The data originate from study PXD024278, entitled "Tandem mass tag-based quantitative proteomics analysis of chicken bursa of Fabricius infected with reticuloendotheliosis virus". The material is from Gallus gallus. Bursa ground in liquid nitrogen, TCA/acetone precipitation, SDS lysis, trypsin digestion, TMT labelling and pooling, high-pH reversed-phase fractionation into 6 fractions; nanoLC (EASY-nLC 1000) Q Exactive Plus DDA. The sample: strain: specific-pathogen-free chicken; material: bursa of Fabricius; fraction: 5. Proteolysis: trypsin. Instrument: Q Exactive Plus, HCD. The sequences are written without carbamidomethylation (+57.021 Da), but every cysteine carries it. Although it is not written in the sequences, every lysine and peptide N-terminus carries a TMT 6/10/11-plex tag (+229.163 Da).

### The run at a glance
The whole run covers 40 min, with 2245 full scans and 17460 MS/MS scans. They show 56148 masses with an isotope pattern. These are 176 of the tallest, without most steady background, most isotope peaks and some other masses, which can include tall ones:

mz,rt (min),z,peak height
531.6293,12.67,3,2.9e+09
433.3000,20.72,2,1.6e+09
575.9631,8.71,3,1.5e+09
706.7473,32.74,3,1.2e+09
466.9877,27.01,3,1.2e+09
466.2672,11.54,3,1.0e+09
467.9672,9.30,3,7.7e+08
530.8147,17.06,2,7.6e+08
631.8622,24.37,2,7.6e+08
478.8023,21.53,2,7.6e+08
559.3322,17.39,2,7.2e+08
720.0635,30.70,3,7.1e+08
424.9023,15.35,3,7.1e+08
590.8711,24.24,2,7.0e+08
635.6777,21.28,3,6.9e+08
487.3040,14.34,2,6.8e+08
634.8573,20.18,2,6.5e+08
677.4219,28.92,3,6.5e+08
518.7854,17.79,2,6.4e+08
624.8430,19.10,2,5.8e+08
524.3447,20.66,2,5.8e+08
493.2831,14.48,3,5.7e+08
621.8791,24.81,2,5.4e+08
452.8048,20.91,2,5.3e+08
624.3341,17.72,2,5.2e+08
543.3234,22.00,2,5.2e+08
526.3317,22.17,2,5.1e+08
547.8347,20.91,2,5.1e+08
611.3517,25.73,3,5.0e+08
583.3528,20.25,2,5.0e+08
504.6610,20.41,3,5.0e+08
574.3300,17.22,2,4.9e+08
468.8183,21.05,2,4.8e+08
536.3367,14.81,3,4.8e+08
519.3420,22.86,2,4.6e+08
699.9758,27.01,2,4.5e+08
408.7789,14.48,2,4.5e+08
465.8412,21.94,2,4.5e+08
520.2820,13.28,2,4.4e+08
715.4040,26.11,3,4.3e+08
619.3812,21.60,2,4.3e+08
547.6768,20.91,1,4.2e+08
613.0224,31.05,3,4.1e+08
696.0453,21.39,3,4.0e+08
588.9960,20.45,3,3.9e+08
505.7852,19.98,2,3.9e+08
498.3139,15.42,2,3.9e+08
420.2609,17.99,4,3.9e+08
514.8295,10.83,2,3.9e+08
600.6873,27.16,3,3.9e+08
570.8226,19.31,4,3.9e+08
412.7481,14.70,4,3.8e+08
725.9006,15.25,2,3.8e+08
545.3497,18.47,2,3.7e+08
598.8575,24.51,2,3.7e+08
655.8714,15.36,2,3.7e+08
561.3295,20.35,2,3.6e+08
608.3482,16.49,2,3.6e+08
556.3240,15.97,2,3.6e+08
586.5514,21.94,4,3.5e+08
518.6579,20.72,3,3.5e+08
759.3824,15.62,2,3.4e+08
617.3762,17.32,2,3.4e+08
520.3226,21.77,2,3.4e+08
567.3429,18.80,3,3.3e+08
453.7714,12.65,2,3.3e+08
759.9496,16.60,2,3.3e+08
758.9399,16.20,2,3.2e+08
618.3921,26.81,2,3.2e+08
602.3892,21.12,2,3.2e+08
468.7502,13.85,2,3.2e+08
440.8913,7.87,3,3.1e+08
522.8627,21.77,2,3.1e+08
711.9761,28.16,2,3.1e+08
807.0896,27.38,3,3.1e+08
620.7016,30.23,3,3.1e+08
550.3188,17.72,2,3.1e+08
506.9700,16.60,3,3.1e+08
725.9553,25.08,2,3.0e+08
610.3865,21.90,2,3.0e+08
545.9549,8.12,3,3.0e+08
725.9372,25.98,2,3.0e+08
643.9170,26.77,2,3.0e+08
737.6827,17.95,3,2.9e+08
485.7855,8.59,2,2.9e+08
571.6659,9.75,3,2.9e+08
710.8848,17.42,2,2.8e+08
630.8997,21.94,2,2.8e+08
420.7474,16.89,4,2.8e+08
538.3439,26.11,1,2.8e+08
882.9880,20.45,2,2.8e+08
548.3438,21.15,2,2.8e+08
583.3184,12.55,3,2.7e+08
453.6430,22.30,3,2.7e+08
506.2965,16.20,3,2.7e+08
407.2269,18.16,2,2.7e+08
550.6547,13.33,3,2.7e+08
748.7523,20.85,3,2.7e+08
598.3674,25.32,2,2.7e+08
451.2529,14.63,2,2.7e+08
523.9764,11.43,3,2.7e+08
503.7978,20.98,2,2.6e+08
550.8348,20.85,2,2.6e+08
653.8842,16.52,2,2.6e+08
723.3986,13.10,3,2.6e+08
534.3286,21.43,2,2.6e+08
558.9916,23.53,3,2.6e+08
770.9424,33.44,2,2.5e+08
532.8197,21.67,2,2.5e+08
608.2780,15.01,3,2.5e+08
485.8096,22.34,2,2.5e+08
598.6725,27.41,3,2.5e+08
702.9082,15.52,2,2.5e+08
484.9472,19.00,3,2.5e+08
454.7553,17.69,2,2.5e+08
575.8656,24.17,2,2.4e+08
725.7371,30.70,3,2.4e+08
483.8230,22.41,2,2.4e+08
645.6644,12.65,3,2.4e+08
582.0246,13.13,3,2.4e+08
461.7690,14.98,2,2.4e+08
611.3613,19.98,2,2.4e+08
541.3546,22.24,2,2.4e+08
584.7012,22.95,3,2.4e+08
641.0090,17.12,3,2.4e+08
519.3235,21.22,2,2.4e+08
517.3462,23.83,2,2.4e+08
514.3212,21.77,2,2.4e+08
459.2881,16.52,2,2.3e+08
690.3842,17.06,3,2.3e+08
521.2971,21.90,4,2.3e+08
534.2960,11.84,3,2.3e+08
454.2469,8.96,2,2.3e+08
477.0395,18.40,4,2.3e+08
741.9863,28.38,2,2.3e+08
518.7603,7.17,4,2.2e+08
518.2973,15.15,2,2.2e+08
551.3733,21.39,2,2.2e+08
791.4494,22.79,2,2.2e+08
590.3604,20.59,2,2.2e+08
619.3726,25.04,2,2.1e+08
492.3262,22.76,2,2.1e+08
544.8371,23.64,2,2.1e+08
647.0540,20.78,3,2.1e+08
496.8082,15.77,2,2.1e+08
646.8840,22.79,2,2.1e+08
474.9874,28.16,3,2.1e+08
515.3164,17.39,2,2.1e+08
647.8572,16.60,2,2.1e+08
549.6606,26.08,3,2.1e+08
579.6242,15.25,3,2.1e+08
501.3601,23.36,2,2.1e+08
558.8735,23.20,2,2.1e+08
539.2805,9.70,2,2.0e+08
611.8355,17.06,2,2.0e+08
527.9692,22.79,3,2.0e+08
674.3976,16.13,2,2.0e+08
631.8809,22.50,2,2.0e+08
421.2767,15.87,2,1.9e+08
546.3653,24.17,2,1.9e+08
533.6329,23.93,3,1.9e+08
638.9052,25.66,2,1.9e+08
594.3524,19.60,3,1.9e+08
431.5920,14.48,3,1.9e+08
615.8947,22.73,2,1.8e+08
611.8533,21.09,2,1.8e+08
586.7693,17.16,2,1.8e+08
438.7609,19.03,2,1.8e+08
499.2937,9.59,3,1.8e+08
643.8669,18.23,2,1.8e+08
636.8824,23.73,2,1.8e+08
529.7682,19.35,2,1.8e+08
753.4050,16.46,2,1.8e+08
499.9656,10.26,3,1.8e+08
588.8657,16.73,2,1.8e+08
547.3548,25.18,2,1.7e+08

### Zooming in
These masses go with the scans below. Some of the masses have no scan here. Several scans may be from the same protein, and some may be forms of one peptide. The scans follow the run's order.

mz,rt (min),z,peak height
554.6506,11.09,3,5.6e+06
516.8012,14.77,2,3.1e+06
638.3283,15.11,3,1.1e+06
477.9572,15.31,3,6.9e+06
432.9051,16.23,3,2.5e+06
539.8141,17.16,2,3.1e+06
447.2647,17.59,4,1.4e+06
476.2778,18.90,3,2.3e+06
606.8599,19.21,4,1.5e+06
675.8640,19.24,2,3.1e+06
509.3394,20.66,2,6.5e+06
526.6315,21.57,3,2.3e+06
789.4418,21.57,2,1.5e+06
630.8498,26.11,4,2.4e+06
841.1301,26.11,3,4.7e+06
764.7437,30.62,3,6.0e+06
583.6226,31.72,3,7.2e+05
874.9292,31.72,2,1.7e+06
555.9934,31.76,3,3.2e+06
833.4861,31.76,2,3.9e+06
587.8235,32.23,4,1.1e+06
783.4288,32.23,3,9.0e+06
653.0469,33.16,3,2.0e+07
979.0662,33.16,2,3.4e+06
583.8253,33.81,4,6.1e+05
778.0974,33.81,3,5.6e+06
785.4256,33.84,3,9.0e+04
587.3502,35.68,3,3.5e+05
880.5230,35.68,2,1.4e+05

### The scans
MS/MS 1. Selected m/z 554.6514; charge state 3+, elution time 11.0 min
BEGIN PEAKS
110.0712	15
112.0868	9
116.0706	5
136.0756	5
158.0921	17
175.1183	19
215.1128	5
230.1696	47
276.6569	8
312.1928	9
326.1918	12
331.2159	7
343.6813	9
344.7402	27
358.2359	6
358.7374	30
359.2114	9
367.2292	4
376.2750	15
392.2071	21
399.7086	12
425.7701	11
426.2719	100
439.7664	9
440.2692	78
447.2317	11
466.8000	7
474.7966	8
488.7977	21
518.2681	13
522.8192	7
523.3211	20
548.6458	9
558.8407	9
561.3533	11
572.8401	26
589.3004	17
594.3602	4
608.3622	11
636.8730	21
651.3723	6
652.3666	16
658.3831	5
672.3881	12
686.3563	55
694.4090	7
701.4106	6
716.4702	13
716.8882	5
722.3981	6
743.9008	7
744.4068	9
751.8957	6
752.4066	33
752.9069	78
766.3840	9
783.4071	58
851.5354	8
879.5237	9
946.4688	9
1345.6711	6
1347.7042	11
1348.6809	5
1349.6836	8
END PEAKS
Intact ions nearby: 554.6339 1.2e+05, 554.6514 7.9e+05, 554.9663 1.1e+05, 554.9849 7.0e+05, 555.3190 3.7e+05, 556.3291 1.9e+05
Best candidate: EKYPPAAGASGR
Estimated confidence: 99%
Lower-ranked matches: none
From: SHC-transforming protein 1 (SHC1, A0A1D5NYP8)
Labelled peaks: imm. R-17 112.09 | imm. Y 136.08 | y1-17 158.09 | y1 175.12 | y2-17 215.11 | cleaved tag 230.17 | a1 331.22 | y8(2+) 343.68 | b2(2+) 358.74 | b1 359.21 | y9(2+) 392.21 | b3(2+) 440.27 | y5 447.23 | b4(2+) 488.80 | y6 518.27 | precursor-18(3+) 548.65 | b6(2+) 572.84 | y7 589.30 | b7(2+) 608.36 | b8(2+) 636.87 | y11(2+) 652.37 | b9(2+) 672.39 | y8 686.36 | b2 716.47 | b11(2+) 744.41 | y9-17 766.38 | y9 783.41 | a3 851.54 | b3 879.52 | y10 946.47

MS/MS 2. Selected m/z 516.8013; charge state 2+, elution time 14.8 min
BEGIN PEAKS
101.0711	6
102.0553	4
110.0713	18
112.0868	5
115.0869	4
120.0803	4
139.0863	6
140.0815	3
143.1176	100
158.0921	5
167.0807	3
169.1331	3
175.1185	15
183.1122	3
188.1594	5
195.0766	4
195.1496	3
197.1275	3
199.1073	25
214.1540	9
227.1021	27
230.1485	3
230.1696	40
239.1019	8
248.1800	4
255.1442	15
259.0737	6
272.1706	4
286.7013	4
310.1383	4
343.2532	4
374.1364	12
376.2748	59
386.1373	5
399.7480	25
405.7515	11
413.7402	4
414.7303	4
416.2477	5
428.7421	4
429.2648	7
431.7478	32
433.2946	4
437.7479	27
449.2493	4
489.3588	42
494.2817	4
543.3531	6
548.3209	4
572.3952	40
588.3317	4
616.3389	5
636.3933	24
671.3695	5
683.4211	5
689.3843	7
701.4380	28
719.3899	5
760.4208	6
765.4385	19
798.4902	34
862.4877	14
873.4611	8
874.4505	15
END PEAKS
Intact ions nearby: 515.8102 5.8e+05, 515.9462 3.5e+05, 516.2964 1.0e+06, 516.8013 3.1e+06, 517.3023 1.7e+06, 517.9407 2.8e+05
Best candidate: WATTAPR selected as M+1
Estimated confidence: 75%
Lower-ranked matches: none
From: 5-cytosine rRNA methyltransferase NSUN4 (NSUN4, A0A8V0ZTI0), if the peptide is right
Labelled peaks: imm. R-17 112.09 | y1-17 158.09 | y1 175.12 | cleaved tag 230.17 | y2-17 255.14 | y2 272.17 | b1 416.25 | b3 588.33 | y6 616.34 | b4-18 671.37 | b4 689.38 | b5 760.42

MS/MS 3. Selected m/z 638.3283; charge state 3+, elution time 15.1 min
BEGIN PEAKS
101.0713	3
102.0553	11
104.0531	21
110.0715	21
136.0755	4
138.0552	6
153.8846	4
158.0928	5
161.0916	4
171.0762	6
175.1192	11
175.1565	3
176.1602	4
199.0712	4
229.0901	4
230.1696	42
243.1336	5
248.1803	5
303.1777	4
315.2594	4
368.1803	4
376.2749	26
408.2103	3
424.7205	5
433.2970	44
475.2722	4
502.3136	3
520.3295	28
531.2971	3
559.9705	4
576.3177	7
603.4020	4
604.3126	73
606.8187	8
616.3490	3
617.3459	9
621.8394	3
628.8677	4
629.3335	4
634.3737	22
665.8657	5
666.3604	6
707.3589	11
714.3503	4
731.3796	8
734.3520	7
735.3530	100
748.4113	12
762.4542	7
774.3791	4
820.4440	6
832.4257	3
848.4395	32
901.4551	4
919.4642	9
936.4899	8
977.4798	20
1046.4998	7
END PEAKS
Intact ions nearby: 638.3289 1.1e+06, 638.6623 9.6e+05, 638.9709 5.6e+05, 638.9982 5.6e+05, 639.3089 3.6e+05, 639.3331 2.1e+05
Best candidate: SSAEMIESTNNSGK
Estimated confidence: 99%
Lower-ranked matches: none
From: Zinc finger MYM-type containing 4 (ZMYM4, A0A8V0YM13)
Labelled peaks: imm. E 102.06 | imm. M 104.05 | cleaved tag 230.17 | internal-IE 243.13 | y1 376.27 | y2 433.30 | b3 475.27 | y3-18 502.31 | y3 520.33 | a4 576.32 | b4 604.31 | y4-17 617.35 | y4 634.37 | a5 707.36 | y5-17 731.38 | b5 735.35 | y5 748.41 | a6 820.44 | y6-17 832.43 | b6 848.44 | y7-17 919.46 | y7 936.49 | b7 977.48 | b8-18 1046.50

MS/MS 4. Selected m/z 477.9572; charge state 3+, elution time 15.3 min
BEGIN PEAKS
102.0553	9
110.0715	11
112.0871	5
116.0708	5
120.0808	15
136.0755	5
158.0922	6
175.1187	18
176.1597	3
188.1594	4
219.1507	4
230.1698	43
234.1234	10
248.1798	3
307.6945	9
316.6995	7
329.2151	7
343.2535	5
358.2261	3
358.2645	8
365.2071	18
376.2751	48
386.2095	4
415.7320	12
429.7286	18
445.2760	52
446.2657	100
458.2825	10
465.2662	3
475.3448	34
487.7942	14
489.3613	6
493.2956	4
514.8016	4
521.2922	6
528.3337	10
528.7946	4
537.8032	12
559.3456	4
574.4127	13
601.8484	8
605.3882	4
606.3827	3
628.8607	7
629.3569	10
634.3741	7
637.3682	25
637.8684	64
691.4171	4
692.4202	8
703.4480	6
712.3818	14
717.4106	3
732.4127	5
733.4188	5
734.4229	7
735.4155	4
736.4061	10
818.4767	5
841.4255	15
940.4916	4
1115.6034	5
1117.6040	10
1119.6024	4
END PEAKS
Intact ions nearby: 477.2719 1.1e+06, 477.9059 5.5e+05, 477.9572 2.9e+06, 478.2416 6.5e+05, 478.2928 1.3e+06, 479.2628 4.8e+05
Best candidate: LDRDEVVK
Estimated confidence: 99%
Lower-ranked matches: none
From: Interferon regulatory factor 8 (IRF8, Q90871)
Labelled peaks: imm. E 102.06 | imm. R-17 112.09 | cleaved tag 230.17 | b3(2+) 307.69 | b1 343.25 | y1-18 358.26 | b4(2+) 365.21 | y1 376.28 | b5(2+) 429.73 | b2 458.28 | y2 475.34 | y6(2+) 487.79 | b7(2+) 528.79 | y3 574.41 | y4 703.45 | b4-17 712.38 | y5 818.48 | b5-17 841.43 | b6-17 940.49

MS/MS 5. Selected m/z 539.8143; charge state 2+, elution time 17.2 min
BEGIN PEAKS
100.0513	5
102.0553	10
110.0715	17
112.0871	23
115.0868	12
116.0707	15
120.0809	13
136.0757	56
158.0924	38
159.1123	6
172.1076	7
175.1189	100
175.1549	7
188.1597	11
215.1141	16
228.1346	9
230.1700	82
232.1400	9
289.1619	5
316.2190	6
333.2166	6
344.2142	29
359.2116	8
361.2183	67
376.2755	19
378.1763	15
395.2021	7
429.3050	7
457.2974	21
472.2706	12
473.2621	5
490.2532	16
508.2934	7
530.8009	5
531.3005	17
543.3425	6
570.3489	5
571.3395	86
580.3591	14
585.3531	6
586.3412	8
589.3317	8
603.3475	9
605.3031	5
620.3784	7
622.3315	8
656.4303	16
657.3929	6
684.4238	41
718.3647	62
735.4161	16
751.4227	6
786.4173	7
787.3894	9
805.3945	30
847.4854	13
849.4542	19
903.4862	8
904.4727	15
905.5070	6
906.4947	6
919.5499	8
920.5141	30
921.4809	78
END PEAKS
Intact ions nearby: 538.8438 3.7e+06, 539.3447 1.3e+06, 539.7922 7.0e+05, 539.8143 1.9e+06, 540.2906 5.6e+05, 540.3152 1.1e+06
Best candidate: NLNIYGR
Estimated confidence: 99%
Lower-ranked matches: none
From: Unconventional myosin-Id (MYO1D, A0A8V0ZQP1)
Labelled peaks: imm. R-17 112.09 | imm. Y 136.08 | y1-17 158.09 | y1 175.12 | y2-17 215.11 | internal-LN 228.13 | cleaved tag 230.17 | y2 232.14 | a1 316.22 | b1 344.21 | y3-17 378.18 | y3 395.20 | a2 429.31 | b2 457.30 | y4 508.29 | precursor-18(2+) 530.80 | precursor-17(2+) 531.30 | a3 543.34 | b3 571.34 | y5-17 605.30 | y5 622.33 | a4 656.43 | b4 684.42 | y6 735.42 | b5 847.49

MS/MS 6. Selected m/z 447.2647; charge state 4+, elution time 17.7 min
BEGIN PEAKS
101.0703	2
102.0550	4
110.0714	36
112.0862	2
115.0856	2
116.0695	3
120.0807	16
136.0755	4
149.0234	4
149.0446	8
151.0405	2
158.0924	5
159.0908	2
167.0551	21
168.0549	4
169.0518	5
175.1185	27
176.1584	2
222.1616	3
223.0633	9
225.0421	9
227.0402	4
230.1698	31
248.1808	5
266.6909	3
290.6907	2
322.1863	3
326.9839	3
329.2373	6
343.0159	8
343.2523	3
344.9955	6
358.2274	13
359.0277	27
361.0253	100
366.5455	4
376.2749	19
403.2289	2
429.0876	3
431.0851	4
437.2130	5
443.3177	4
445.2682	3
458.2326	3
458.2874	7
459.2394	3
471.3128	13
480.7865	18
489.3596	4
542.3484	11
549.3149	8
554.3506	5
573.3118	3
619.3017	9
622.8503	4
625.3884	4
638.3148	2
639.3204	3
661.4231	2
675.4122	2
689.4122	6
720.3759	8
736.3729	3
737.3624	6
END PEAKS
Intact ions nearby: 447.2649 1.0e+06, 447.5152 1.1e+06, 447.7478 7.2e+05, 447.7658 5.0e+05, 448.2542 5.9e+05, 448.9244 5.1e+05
Best candidate: QIAFHAELDRK
Estimated confidence: 99%
Lower-ranked matches: none
From: DCC-interacting protein 13-alpha (APPL1, A0A8V1A9G6)
Labelled peaks: imm. Q 101.07 | imm. E 102.06 | imm. H 110.07 | imm. R-17 112.09 | imm. F 120.08 | cleaved tag 230.17 | y2(2+) 266.69 | b1 358.23 | y7(3+) 366.55 | y1 376.27 | a2 443.32 | y5(2+) 445.27 | b2 471.31 | y6(2+) 480.79 | b3 542.35 | y7(2+) 549.31 | y8(2+) 622.85 | a4 661.42 | b4 689.41

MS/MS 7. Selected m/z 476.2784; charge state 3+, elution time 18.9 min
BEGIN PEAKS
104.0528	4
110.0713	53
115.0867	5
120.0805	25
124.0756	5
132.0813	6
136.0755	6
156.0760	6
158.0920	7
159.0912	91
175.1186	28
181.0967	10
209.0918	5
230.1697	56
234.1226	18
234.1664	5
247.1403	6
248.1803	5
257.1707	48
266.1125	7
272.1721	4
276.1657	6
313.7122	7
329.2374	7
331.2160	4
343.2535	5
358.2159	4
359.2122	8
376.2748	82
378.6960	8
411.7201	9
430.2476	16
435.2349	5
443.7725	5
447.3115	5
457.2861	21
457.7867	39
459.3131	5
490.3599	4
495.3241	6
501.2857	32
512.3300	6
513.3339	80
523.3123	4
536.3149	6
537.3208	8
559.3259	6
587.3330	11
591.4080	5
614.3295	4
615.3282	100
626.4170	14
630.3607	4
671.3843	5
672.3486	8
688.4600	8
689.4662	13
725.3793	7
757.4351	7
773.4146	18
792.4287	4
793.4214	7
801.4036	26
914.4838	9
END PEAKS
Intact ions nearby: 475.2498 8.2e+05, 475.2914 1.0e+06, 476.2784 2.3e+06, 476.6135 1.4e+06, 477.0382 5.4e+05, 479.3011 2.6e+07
Best candidate: EAANWLHK
Estimated confidence: 99%
Lower-ranked matches: none
From: 1-acylglycerol-3-phosphate O-acyltransferase 3 (AGPAT3, A0A1D5PUB7)
Labelled peaks: imm. H 110.07 | imm. W 159.09 | cleaved tag 230.17 | y2(2+) 257.17 | y3(2+) 313.71 | a1 331.22 | b1 359.21 | y1 376.27 | b2 430.25 | y2-18 495.32 | b3 501.29 | y2 513.33 | a4 587.33 | b4 615.33 | y3 626.42 | a5 773.41 | b5 801.40 | b6 914.48

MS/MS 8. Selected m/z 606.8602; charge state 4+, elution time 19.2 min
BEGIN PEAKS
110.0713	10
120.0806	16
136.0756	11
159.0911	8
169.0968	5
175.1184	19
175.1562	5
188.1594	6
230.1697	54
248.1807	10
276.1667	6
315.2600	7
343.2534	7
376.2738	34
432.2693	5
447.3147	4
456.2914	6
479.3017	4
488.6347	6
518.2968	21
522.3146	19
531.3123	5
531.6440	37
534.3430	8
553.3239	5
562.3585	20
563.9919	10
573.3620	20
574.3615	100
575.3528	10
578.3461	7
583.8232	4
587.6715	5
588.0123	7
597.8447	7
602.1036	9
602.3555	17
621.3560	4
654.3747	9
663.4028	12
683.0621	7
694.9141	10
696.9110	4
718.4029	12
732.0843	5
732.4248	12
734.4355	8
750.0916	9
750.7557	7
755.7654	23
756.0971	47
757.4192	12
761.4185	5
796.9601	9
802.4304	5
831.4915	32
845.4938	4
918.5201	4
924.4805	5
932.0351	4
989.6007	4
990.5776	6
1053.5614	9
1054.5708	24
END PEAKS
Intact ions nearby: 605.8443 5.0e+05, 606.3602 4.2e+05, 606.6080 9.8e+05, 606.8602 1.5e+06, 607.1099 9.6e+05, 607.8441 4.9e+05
Best candidate: FKEGDKAEPATWK selected as M+1
Estimated confidence: 99%
Lower-ranked matches: none
From: Interferon regulatory factor 8 (IRF8, Q90871)
Labelled peaks: imm. F 120.08 | imm. W 159.09 | cleaved tag 230.17 | y1 376.27 | b3(2+) 432.27 | b7(3+) 488.63 | b5(2+) 518.30 | b8(3+) 531.64 | y2 562.36 | b9(3+) 563.99 | b10(3+) 587.67 | precursor-18(4+) 602.10 | precursor-17(4+) 602.36 | b11(3+) 621.36 | y3 663.40 | y12(3+) 683.06 | y8(2+) 694.91 | y4 734.44 | b8(2+) 796.96 | y5 831.49 | b9(2+) 845.49

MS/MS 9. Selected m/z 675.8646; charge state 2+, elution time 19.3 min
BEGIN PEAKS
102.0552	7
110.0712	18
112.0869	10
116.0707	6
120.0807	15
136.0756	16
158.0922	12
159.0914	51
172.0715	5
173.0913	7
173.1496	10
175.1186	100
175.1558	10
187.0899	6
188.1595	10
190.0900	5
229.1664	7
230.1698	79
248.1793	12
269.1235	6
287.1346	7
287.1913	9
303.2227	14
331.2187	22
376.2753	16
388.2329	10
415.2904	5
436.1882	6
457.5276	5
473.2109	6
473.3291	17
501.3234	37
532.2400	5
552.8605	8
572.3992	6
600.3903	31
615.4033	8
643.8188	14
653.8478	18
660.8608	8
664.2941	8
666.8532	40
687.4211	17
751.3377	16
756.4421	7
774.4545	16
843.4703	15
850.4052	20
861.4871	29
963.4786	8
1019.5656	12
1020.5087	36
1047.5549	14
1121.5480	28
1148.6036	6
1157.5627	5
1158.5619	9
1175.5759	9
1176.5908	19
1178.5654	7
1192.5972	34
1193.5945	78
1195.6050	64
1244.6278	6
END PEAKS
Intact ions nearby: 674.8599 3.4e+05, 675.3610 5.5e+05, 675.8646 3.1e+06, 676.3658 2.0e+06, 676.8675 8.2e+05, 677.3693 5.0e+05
Best candidate: TGLVSSSWER
Estimated confidence: 99%
Lower-ranked matches: none
From: DCC-interacting protein 13-alpha (APPL1, A0A8V1A9G6)
Labelled peaks: imm. E 102.06 | imm. R-17 112.09 | y1-17 158.09 | imm. W 159.09 | y1 175.12 | cleaved tag 230.17 | y2-17 287.13 | a1 303.22 | b1 331.22 | b2 388.23 | y3-17 473.21 | a3 473.33 | b3 501.32 | a4 572.40 | b4 600.39 | y5 664.29 | precursor-18(2+) 666.85 | b5 687.42 | y6 751.34 | b6-18 756.44 | b6 774.45 | b7-18 843.47 | y7 850.41 | b7 861.49 | y8 963.48 | a8 1019.57 | y9 1020.51 | b8 1047.55

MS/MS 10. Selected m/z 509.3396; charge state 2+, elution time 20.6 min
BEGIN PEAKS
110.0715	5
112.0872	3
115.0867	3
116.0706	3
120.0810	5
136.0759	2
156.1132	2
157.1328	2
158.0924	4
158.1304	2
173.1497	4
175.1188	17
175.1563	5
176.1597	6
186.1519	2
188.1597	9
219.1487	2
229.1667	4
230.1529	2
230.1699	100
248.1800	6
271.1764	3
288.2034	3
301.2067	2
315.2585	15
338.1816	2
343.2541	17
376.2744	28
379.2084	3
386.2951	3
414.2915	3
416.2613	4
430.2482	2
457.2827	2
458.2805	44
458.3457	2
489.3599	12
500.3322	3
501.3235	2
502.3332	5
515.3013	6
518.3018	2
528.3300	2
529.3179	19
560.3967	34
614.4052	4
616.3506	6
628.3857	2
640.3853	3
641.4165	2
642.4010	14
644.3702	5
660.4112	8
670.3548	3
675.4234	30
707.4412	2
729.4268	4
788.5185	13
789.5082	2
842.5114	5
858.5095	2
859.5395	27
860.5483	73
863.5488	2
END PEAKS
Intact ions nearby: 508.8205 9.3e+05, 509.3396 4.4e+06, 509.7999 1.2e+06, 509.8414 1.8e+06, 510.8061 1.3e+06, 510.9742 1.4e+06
Best candidate: no peptide assigned

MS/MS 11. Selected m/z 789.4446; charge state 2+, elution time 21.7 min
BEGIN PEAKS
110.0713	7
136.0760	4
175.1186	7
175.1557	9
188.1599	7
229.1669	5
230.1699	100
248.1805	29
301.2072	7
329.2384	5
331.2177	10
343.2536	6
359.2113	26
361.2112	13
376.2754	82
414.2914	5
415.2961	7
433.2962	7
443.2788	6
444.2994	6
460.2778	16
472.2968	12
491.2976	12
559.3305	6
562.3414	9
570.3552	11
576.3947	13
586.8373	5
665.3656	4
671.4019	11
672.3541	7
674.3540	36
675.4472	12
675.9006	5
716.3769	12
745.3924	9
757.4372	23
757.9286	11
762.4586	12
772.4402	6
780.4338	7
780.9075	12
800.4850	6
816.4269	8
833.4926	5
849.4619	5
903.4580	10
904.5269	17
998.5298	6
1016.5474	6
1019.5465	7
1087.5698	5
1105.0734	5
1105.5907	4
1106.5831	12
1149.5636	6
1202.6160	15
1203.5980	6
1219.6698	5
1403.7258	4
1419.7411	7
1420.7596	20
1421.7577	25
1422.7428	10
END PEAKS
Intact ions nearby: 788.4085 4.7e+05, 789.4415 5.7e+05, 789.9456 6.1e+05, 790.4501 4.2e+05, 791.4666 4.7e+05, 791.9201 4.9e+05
Best candidate: ELSDAASLADK
Estimated confidence: 99%
Lower-ranked matches: none
From: Nucleolar protein 8 (NOL8, A0A8V1A7W3)
Labelled peaks: cleaved tag 230.17 | a1 331.22 | b1 359.21 | y1 376.28 | a2 444.30 | b2 472.30 | y2 491.30 | b3 559.33 | y3 562.34 | b4 674.35 | b5 745.39 | y5 762.46 | precursor-18(2+) 780.43 | b6 816.43 | y6 833.49 | b7 903.46 | y7 904.53 | b8-18 998.53 | b8 1016.55 | y8 1019.55 | b9 1087.57 | y9 1106.58 | b10 1202.62 | y10 1219.67

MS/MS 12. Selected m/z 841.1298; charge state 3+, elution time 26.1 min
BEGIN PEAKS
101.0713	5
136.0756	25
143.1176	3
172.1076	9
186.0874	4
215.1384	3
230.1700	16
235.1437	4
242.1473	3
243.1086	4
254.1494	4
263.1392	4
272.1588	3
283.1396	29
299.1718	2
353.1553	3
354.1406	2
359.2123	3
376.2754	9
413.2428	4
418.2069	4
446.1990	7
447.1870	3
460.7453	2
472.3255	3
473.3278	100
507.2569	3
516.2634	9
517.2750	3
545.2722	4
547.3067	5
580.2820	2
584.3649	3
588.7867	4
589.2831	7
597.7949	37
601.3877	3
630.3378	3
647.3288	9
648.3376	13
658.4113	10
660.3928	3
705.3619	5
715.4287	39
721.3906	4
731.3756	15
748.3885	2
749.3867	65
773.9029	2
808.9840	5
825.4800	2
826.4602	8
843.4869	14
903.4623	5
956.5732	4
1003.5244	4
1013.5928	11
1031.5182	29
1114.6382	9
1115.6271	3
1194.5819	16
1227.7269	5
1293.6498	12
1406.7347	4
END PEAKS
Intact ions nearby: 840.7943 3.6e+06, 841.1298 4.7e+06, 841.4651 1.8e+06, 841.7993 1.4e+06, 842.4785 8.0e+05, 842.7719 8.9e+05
Best candidate: ESTTTPGQYVLTGLQGGQPK selected as M+1
Estimated confidence: 99%
Lower-ranked matches: none
From: SHC-transforming protein 1 (SHC1, A0A1D5NYP8)
Labelled peaks: imm. Q 101.07 | imm. Y 136.08 | internal-GQ 186.09 | internal-LT 215.14 | cleaved tag 230.17 | internal-YV-28 235.14 | internal-LQ 242.15 | internal-QGG 243.11 | internal-LTG-18 254.15 | internal-YV 263.14 | internal-LTG 272.16 | internal-PGQ 283.14 | internal-GLQ 299.17 | b1 359.21 | y1 376.28 | y2 473.33 | internal-PGQYV 545.27 | y3-17 584.36 | y3 601.39 | b4 648.34 | y4 658.41 | y5 715.43 | a5 721.39 | b5-18 731.38 | b5 749.39 | y6-17 826.46 | y6 843.49 | b7 903.46 | y7 956.57 | a8 1003.52 | y8 1013.59 | b8 1031.52 | y9 1114.64 | b9 1194.58 | y10 1227.73 | b10 1293.65 | b11 1406.73

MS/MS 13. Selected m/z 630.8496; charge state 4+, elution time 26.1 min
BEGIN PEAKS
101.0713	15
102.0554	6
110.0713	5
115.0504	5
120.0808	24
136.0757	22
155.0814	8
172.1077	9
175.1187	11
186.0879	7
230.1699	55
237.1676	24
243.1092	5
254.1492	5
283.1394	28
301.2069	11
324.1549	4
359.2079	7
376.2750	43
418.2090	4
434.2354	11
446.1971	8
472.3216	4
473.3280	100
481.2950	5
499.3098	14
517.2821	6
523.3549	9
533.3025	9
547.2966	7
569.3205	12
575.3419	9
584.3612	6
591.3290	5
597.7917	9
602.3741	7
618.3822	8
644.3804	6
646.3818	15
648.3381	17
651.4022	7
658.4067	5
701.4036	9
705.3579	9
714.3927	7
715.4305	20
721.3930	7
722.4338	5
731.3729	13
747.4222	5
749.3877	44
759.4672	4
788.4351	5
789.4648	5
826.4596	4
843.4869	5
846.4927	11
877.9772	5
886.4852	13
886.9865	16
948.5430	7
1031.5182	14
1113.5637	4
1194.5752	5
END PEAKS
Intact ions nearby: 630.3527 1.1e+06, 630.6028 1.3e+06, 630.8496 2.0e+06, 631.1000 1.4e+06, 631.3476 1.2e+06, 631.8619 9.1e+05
Best candidate: ESTTTPGQYVLTGLQGGQPK
Estimated confidence: 99%
Lower-ranked matches: none
From: SHC-transforming protein 1 (SHC1, A0A1D5NYP8)
Labelled peaks: imm. Q 101.07 | imm. E 102.06 | internal-GG 115.05 | imm. Y 136.08 | internal-PG 155.08 | internal-GQ 186.09 | cleaved tag 230.17 | y2(2+) 237.17 | internal-QGG 243.11 | internal-PGQ 283.14 | b1 359.21 | y1 376.28 | y2 473.33 | b3 547.30 | y3-17 584.36 | b4 648.34 | y4 658.41 | y5 715.43 | a5 721.39 | b5-18 731.37 | b5 749.39 | y6-17 826.46 | y6 843.49 | y15-17(2+) 877.98 | b8 1031.52 | b9 1194.58

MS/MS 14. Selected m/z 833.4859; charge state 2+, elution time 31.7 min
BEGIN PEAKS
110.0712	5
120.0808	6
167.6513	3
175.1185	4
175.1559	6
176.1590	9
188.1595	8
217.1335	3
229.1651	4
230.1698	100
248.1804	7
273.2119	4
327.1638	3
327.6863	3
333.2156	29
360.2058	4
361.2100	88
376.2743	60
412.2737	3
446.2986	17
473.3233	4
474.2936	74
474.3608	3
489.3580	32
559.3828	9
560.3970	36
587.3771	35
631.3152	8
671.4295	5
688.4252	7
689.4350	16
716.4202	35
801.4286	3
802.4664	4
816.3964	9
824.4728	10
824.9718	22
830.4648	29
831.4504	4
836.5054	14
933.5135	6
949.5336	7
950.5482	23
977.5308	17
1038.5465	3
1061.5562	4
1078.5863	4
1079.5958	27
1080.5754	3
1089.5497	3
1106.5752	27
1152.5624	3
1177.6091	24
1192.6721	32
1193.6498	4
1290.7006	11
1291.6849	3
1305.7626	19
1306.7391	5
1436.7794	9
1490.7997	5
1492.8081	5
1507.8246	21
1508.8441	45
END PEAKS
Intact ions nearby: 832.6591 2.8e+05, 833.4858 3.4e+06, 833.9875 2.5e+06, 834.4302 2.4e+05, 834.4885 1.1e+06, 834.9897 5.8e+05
Best candidate: MIIENFEALK
Estimated confidence: 99%
Lower-ranked matches: none
From: RNA-binding protein 26 (RBM26, A0A1D5NWP6)
Labelled peaks: imm. F 120.08 | cleaved tag 230.17 | a1 333.22 | b1 361.21 | y1 376.27 | a2 446.30 | b2 474.29 | y2 489.36 | a3 559.38 | y3 560.40 | b3 587.38 | y4-18 671.43 | a4 688.43 | y4 689.44 | b4 716.42 | a5 802.47 | precursor-18(2+) 824.47 | precursor-17(2+) 824.97 | b5 830.46 | y5 836.51 | y6-17 933.51 | a6 949.53 | y6 950.55 | b6 977.53 | y7 1079.60 | b7-17 1089.55 | b7 1106.58 | b8 1177.61 | y8 1192.67 | b9 1290.70 | y9 1305.76

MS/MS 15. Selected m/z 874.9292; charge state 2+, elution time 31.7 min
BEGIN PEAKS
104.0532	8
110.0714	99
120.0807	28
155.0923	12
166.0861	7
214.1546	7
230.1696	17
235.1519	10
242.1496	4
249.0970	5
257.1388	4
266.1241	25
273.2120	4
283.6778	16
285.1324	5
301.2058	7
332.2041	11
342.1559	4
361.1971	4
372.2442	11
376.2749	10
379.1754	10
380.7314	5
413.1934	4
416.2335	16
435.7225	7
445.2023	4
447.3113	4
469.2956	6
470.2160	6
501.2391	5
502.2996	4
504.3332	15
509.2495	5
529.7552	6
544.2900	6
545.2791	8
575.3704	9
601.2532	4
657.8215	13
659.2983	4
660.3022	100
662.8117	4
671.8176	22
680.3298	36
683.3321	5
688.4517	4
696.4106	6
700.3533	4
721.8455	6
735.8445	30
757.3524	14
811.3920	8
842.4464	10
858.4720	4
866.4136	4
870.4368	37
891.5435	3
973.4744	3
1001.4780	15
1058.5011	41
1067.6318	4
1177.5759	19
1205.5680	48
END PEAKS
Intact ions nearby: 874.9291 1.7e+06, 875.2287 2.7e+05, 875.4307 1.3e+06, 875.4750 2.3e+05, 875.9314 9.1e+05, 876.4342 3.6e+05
Best candidate: ADEDPIMGFHQIF
Estimated confidence: 99%
Lower-ranked matches: none
From: Nuclear transport factor 2 (NUTF2, F1NLL4)
Labelled peaks: imm. M 104.05 | imm. H 110.07 | imm. F 120.08 | y1 166.09 | internal-QI-28 214.15 | cleaved tag 230.17 | internal-QI 242.15 | internal-FH-28 257.14 | internal-HQ 266.12 | a1 273.21 | internal-FH 285.13 | b1 301.21 | internal-GFH 342.16 | internal-FHQ 413.19 | b2 416.23 | internal-GFHQ 470.22 | y4 544.29 | b3 545.28 | b4 660.30 | b10-18(2+) 662.81 | b10(2+) 671.82 | internal-PIMGFH 683.33 | b11(2+) 735.84 | b5 757.35 | a6 842.45 | precursor-17(2+) 866.41 | b6 870.44 | b7 1001.48 | b8 1058.50 | a9 1177.58 | b9 1205.57

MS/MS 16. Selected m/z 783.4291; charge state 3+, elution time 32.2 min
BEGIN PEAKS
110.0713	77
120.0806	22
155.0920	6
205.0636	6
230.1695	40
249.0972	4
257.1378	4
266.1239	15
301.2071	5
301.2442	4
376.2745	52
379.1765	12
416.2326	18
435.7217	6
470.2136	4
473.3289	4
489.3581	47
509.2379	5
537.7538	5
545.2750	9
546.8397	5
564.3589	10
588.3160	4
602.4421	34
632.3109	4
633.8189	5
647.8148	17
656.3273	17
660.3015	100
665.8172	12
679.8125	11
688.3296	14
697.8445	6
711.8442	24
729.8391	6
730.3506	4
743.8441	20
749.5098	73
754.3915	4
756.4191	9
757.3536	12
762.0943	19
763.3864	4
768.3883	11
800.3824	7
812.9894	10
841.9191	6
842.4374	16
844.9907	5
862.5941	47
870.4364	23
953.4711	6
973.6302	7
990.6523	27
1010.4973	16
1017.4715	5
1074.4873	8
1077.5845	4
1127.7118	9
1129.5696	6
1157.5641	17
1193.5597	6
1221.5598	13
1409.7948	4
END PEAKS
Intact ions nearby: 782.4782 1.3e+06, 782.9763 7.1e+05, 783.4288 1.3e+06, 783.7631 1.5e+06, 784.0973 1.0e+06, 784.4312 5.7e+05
Relative to scan 15, the neutral mass is about 599.42 Da heavier. Shared peaks include scan 15's b1, b2, b3, b4, b5 and b6.
Best candidate: ADEDPIM(+15.99)GFHQIFLLK
Estimated confidence: 99%
Lower-ranked matches: none
From: Nuclear transport factor 2 (NUTF2, F1NLL4)
Labelled peaks: imm. H 110.07 | imm. F 120.08 | internal-M(+15.99)G 205.06 | cleaved tag 230.17 | internal-HQ 266.12 | b1 301.21 | y1 376.27 | b2 416.23 | internal-GFHQ 470.21 | y2 489.36 | b3 545.28 | y7(2+) 564.36 | y3 602.44 | a4 632.31 | b4 660.30 | b10(2+) 679.81 | b11(2+) 743.84 | y4 749.51 | b5 757.35 | precursor-64(3+) 762.09 | b12(2+) 800.38 | y12-64(2+) 812.99 | a6 842.44 | y12(2+) 844.99 | y5 862.59 | b6 870.44 | b7-64 953.47 | y6-17 973.63 | y6 990.65 | b8-64 1010.50 | b7 1017.47 | b8 1074.49 | y7 1127.71 | b9-64 1157.56 | a9 1193.56 | b9 1221.56

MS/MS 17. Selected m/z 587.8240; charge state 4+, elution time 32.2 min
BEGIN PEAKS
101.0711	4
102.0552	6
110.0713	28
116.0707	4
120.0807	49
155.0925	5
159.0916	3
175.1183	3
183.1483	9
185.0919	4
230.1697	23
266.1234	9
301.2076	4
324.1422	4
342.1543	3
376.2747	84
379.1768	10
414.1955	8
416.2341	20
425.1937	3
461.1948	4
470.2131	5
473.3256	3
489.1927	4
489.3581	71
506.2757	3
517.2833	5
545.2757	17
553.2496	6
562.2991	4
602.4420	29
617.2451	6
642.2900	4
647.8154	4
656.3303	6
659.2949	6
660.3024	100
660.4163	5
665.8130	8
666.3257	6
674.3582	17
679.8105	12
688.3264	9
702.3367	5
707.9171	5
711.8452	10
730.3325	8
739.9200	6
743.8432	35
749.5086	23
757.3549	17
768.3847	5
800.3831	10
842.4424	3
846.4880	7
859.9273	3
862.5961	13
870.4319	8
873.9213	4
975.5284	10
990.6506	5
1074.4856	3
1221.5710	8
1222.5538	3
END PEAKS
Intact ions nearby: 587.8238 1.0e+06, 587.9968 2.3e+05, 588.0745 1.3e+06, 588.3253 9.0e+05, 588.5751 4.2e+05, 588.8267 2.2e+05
Same neutral mass as scan 16, at another charge and at about the same time. Shared peaks include that scan's b11(2+), b12(2+), y1, y2, y3, y4, y5 and y6.
Best candidate: ADEDPIM(+15.99)GFHQIFLLK
Estimated confidence: 99%
Lower-ranked matches: none
From: Nuclear transport factor 2 (NUTF2, F1NLL4)
Labelled peaks: imm. Q 101.07 | imm. E 102.06 | imm. H 110.07 | imm. F 120.08 | cleaved tag 230.17 | internal-HQ 266.12 | b1 301.21 | internal-GFH 342.15 | y1 376.27 | b2 416.23 | internal-GFHQ 470.21 | internal-M(+15.99)GFH 489.19 | y2 489.36 | a3 517.28 | b3 545.28 | y3 602.44 | b4-18 642.29 | b4 660.30 | b10(2+) 679.81 | y10-64(2+) 707.92 | y10(2+) 739.92 | b11(2+) 743.84 | y4 749.51 | b5 757.35 | b12(2+) 800.38 | a6 842.44 | y5 862.60 | b6 870.43 | b13(2+) 873.92 | y6 990.65 | b8 1074.49 | b9 1221.57

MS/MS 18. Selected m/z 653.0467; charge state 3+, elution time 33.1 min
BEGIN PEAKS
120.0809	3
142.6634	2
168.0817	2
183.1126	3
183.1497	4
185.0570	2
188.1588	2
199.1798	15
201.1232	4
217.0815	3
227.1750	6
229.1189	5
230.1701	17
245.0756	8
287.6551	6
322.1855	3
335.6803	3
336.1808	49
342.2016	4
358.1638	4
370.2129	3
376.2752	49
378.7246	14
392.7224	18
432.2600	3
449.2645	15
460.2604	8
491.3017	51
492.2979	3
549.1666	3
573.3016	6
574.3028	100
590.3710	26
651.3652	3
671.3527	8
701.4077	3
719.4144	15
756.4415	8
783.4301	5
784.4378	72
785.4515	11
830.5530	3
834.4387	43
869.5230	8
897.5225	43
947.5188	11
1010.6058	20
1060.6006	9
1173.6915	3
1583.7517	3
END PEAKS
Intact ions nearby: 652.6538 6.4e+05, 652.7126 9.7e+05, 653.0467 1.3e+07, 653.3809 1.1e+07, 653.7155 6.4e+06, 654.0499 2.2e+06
Best candidate: TENPLILIDEVDK
Estimated confidence: 99%
Lower-ranked matches: none
From: Lon protease homolog, mitochondrial (LONP1, A0A1D5NYJ2)
Labelled peaks: internal-LI-28 199.18 | internal-ID-28 201.12 | internal-DE-28 217.08 | internal-LI 227.18 | internal-ID 229.12 | cleaved tag 230.17 | internal-DE 245.08 | internal-LID 342.20 | y1 376.28 | a2 432.26 | b2 460.26 | y2 491.30 | b3 574.30 | y3 590.37 | b4 671.35 | y4-18 701.41 | y4 719.41 | a5 756.44 | b5 784.44 | y5 834.44 | a6 869.52 | b6 897.52 | y6 947.52 | b7 1010.61 | y7 1060.60 | y8 1173.69

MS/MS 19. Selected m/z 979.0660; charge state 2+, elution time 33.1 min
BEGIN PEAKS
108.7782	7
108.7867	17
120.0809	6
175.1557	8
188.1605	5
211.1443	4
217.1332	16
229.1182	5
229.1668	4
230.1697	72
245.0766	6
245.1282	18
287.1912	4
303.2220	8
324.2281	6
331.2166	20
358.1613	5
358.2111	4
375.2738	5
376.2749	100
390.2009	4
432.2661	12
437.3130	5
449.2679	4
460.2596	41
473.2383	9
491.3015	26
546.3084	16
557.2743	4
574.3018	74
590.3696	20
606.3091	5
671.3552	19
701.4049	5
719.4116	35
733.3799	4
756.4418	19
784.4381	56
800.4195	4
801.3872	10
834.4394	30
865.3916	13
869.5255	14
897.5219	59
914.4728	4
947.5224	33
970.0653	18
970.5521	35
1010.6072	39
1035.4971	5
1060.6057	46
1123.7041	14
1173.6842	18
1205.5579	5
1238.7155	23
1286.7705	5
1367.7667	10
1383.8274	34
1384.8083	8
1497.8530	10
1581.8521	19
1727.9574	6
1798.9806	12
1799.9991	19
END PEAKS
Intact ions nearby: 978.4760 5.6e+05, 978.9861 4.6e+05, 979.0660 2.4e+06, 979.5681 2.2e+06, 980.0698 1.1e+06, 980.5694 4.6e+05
Same neutral mass as scan 18, at another charge and at about the same time. Recurring here: scan 18's y1, y2, y3, y4, y5, y6, y7 and y8.
Best candidate: TENPLILIDEVDK
Estimated confidence: 99%
Lower-ranked matches: none
From: Lon protease homolog, mitochondrial (LONP1, A0A1D5NYJ2)
Labelled peaks: internal-PL 211.14 | internal-ID 229.12 | cleaved tag 230.17 | internal-DE 245.08 | a1 303.22 | internal-PLI 324.23 | b1 331.22 | internal-IDE 358.16 | y1 376.27 | a2 432.27 | internal-PLIL 437.31 | b2 460.26 | y2 491.30 | a3 546.31 | b3-17 557.27 | b3 574.30 | y3 590.37 | b4 671.36 | y4-18 701.40 | y4 719.41 | a5 756.44 | b5 784.44 | y5 834.44 | a6 869.53 | b6 897.52 | y6 947.52 | precursor-18(2+) 970.07 | precursor-17(2+) 970.55 | b7 1010.61 | y7 1060.61 | y8 1173.68 | b9 1238.72 | y9 1286.77 | b10 1367.77 | y10 1383.83 | b12 1581.85
Probably co-isolated: SM(+15.99)AASGDLGSTPFLDEL (2+, m/z 978.48): b4 606.31 | y6 733.38 | b7 865.39 | b9 1035.50

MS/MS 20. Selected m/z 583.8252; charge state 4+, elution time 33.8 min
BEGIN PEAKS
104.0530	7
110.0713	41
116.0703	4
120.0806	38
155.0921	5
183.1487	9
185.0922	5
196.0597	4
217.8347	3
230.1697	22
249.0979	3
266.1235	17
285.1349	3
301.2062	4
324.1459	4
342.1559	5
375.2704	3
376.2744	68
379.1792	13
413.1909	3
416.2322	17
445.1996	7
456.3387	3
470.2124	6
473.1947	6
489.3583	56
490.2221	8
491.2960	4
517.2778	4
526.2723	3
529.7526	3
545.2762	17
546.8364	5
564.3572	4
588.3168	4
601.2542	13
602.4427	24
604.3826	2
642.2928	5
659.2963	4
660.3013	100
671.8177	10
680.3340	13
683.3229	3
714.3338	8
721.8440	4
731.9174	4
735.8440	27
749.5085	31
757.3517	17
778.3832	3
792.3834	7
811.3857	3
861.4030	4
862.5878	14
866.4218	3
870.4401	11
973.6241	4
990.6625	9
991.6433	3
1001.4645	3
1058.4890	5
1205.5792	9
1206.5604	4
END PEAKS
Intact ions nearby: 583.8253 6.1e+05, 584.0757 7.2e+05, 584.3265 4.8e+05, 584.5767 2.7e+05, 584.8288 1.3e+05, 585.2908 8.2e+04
Against scan 16, the neutral mass is about 15.99 Da lighter. The peaks in common include scan 16's b6, y1, y2, y3, y4, y5, y6 and y7(2+). Shifted by that mass, divided by the ion's charge: scan 16's b7 to 1001.46, b8 to 1058.49, b9 to 1205.58, b10(2+) to 671.82, b11(2+) to 735.84.
Best candidate: ADEDPIMGFHQIFLLK
Estimated confidence: 99%
Lower-ranked matches: none
From: Nuclear transport factor 2 (NUTF2, F1NLL4)
Labelled peaks: imm. M 104.05 | imm. H 110.07 | imm. F 120.08 | cleaved tag 230.17 | internal-HQ 266.12 | internal-FH 285.13 | b1 301.21 | internal-GFH 342.16 | y1 376.27 | internal-FHQ 413.19 | b2 416.23 | internal-GFHQ 470.21 | internal-MGFH 473.19 | y2 489.36 | a3 517.28 | internal-FHQI 526.27 | b3 545.28 | y7(2+) 564.36 | y3 602.44 | b4-18 642.29 | b4 660.30 | b10(2+) 671.82 | y10(2+) 731.92 | b11(2+) 735.84 | y4 749.51 | b5 757.35 | b12(2+) 792.38 | y5 862.59 | b6 870.44 | y6-17 973.62 | y6 990.66 | b7 1001.46 | b8 1058.49 | b9 1205.58

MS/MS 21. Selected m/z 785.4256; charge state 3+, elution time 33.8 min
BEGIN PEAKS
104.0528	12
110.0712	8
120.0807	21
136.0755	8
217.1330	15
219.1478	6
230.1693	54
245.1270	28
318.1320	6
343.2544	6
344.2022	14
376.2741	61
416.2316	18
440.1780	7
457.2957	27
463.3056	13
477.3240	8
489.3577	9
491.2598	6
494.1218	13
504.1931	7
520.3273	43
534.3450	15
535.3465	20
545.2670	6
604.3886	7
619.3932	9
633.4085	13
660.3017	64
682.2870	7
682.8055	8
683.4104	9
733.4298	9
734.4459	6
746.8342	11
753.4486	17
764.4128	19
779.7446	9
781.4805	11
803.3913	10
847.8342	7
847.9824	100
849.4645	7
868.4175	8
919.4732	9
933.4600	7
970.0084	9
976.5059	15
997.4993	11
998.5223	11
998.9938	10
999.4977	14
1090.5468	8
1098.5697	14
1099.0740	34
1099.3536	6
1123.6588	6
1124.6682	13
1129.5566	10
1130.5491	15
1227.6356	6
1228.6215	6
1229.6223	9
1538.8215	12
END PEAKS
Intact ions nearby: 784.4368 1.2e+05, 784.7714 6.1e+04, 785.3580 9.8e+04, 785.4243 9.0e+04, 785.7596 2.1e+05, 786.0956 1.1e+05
Against scan 20, the neutral mass is about 21.98 Da heavier. The peaks in common include scan 20's b2, b3, y1 and y2. Moved by the same mass, divided by the ion's charge: that scan's b4 to 682.29, b10(2+) to 682.81, b11(2+) to 746.83, b12(2+) to 803.39.
Best candidate: ADEDPIMGFHQIFLLK + a sodium ion in place of a proton (+21.982 Da) (site open)
Estimated confidence: 90%
Lower-ranked matches: none
From: Nuclear transport factor 2 (NUTF2, F1NLL4)
Labelled peaks: imm. M 104.05 | imm. H 110.07 | imm. F 120.08 | cleaved tag 230.17 | y1 376.27 | b2 416.23 | y2 489.36 | b3 545.27 | b4 682.29 | b10(2+) 682.81 | b11(2+) 746.83 | precursor-17(3+) 779.74 | b12(2+) 803.39 | b13-17(2+) 868.42 | b14(2+) 933.46 | y14(2+) 970.01

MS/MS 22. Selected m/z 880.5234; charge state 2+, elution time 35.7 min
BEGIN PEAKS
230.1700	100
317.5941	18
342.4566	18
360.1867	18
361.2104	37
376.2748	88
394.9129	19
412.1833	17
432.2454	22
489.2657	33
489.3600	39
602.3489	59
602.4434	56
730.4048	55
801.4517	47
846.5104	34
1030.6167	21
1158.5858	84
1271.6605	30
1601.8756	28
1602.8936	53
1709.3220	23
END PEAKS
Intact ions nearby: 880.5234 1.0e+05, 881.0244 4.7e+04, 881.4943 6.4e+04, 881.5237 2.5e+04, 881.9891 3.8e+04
Best candidate: MAGLQALEDIIK
Estimated confidence: 99%
Lower-ranked matches: none
From: HEAT repeat-containing protein 5B (HEATR5B, E1C8J1)
Labelled peaks: cleaved tag 230.17 | b1 361.21 | y1 376.27 | b2 432.25 | b3 489.27 | y2 489.36 | b4 602.35 | y3 602.44 | b5 730.40 | b6 801.45 | y5 846.51 | y7 1030.62 | b9 1158.59

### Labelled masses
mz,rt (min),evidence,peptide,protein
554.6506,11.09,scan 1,EKYPPAAGASGR,SHC1
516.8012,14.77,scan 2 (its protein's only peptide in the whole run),WATTAPR selected as M+1 (uncertain),"NSUN4, if the peptide is right (rests on one peptide)"
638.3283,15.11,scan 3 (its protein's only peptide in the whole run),SSAEMIESTNNSGK,ZMYM4 (rests on one peptide)
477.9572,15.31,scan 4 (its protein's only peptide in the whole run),LDRDEVVK,IRF8 (rests on one peptide)
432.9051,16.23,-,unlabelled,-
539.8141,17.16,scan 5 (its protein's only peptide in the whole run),NLNIYGR,MYO1D (rests on one peptide)
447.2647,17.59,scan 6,QIAFHAELDRK,APPL1
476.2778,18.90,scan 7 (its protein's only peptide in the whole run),EAANWLHK,AGPAT3 (rests on one peptide)
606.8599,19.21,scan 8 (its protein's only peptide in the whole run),FKEGDKAEPATWK selected as M+1,IRF8 (rests on one peptide)
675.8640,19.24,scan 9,TGLVSSSWER,APPL1
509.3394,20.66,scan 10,unlabelled,-
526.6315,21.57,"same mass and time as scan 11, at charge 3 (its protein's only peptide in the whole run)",ELSDAASLADK,NOL8 (rests on one peptide)
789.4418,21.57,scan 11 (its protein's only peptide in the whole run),ELSDAASLADK,NOL8 (rests on one peptide)
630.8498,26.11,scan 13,ESTTTPGQYVLTGLQGGQPK,SHC1
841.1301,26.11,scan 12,ESTTTPGQYVLTGLQGGQPK selected as M+1,SHC1
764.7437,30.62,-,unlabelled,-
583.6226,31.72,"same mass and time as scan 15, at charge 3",ADEDPIMGFHQIF,NUTF2
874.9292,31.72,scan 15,ADEDPIMGFHQIF,NUTF2
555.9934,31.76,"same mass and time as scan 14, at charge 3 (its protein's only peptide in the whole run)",MIIENFEALK,RBM26 (rests on one peptide)
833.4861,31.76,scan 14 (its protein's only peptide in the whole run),MIIENFEALK,RBM26 (rests on one peptide)
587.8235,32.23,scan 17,ADEDPIM(+15.99)GFHQIFLLK,NUTF2
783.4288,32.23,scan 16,ADEDPIM(+15.99)GFHQIFLLK,NUTF2
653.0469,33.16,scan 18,TENPLILIDEVDK,LONP1
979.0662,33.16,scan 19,TENPLILIDEVDK,LONP1
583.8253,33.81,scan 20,ADEDPIMGFHQIFLLK,NUTF2
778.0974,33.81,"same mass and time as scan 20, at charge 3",ADEDPIMGFHQIFLLK,NUTF2
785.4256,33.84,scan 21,ADEDPIMGFHQIFLLK with a sodium ion in place of a proton (+21.982 Da) (unlocalised),NUTF2
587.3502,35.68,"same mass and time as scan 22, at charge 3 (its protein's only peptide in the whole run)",MAGLQALEDIIK,HEATR5B (rests on one peptide)
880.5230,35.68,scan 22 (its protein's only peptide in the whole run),MAGLQALEDIIK,HEATR5B (rests on one peptide)

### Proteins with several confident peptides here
- Scans 1, 12 and 13: 2 peptides of SHC-transforming protein 1 (SHC1, A0A1D5NYP8). These scans cover residues 444-455 and 555-574 of its 626 residues.
- Scans 4 and 8: 2 peptides of Interferon regulatory factor 8 (IRF8, Q90871). These scans cover residues 67-79 and 315-322 of its 425 residues.
- Scans 6 and 9: 2 peptides of DCC-interacting protein 13-alpha (APPL1, A0A8V1A9G6). These scans cover residues 290-299 and 622-632 of its 708 residues.
- Scans 15, 16, 17, 20 and 21: 2 peptides of Nuclear transport factor 2 (NUTF2, F1NLL4). These scans cover residues 91-106 of its 127 residues.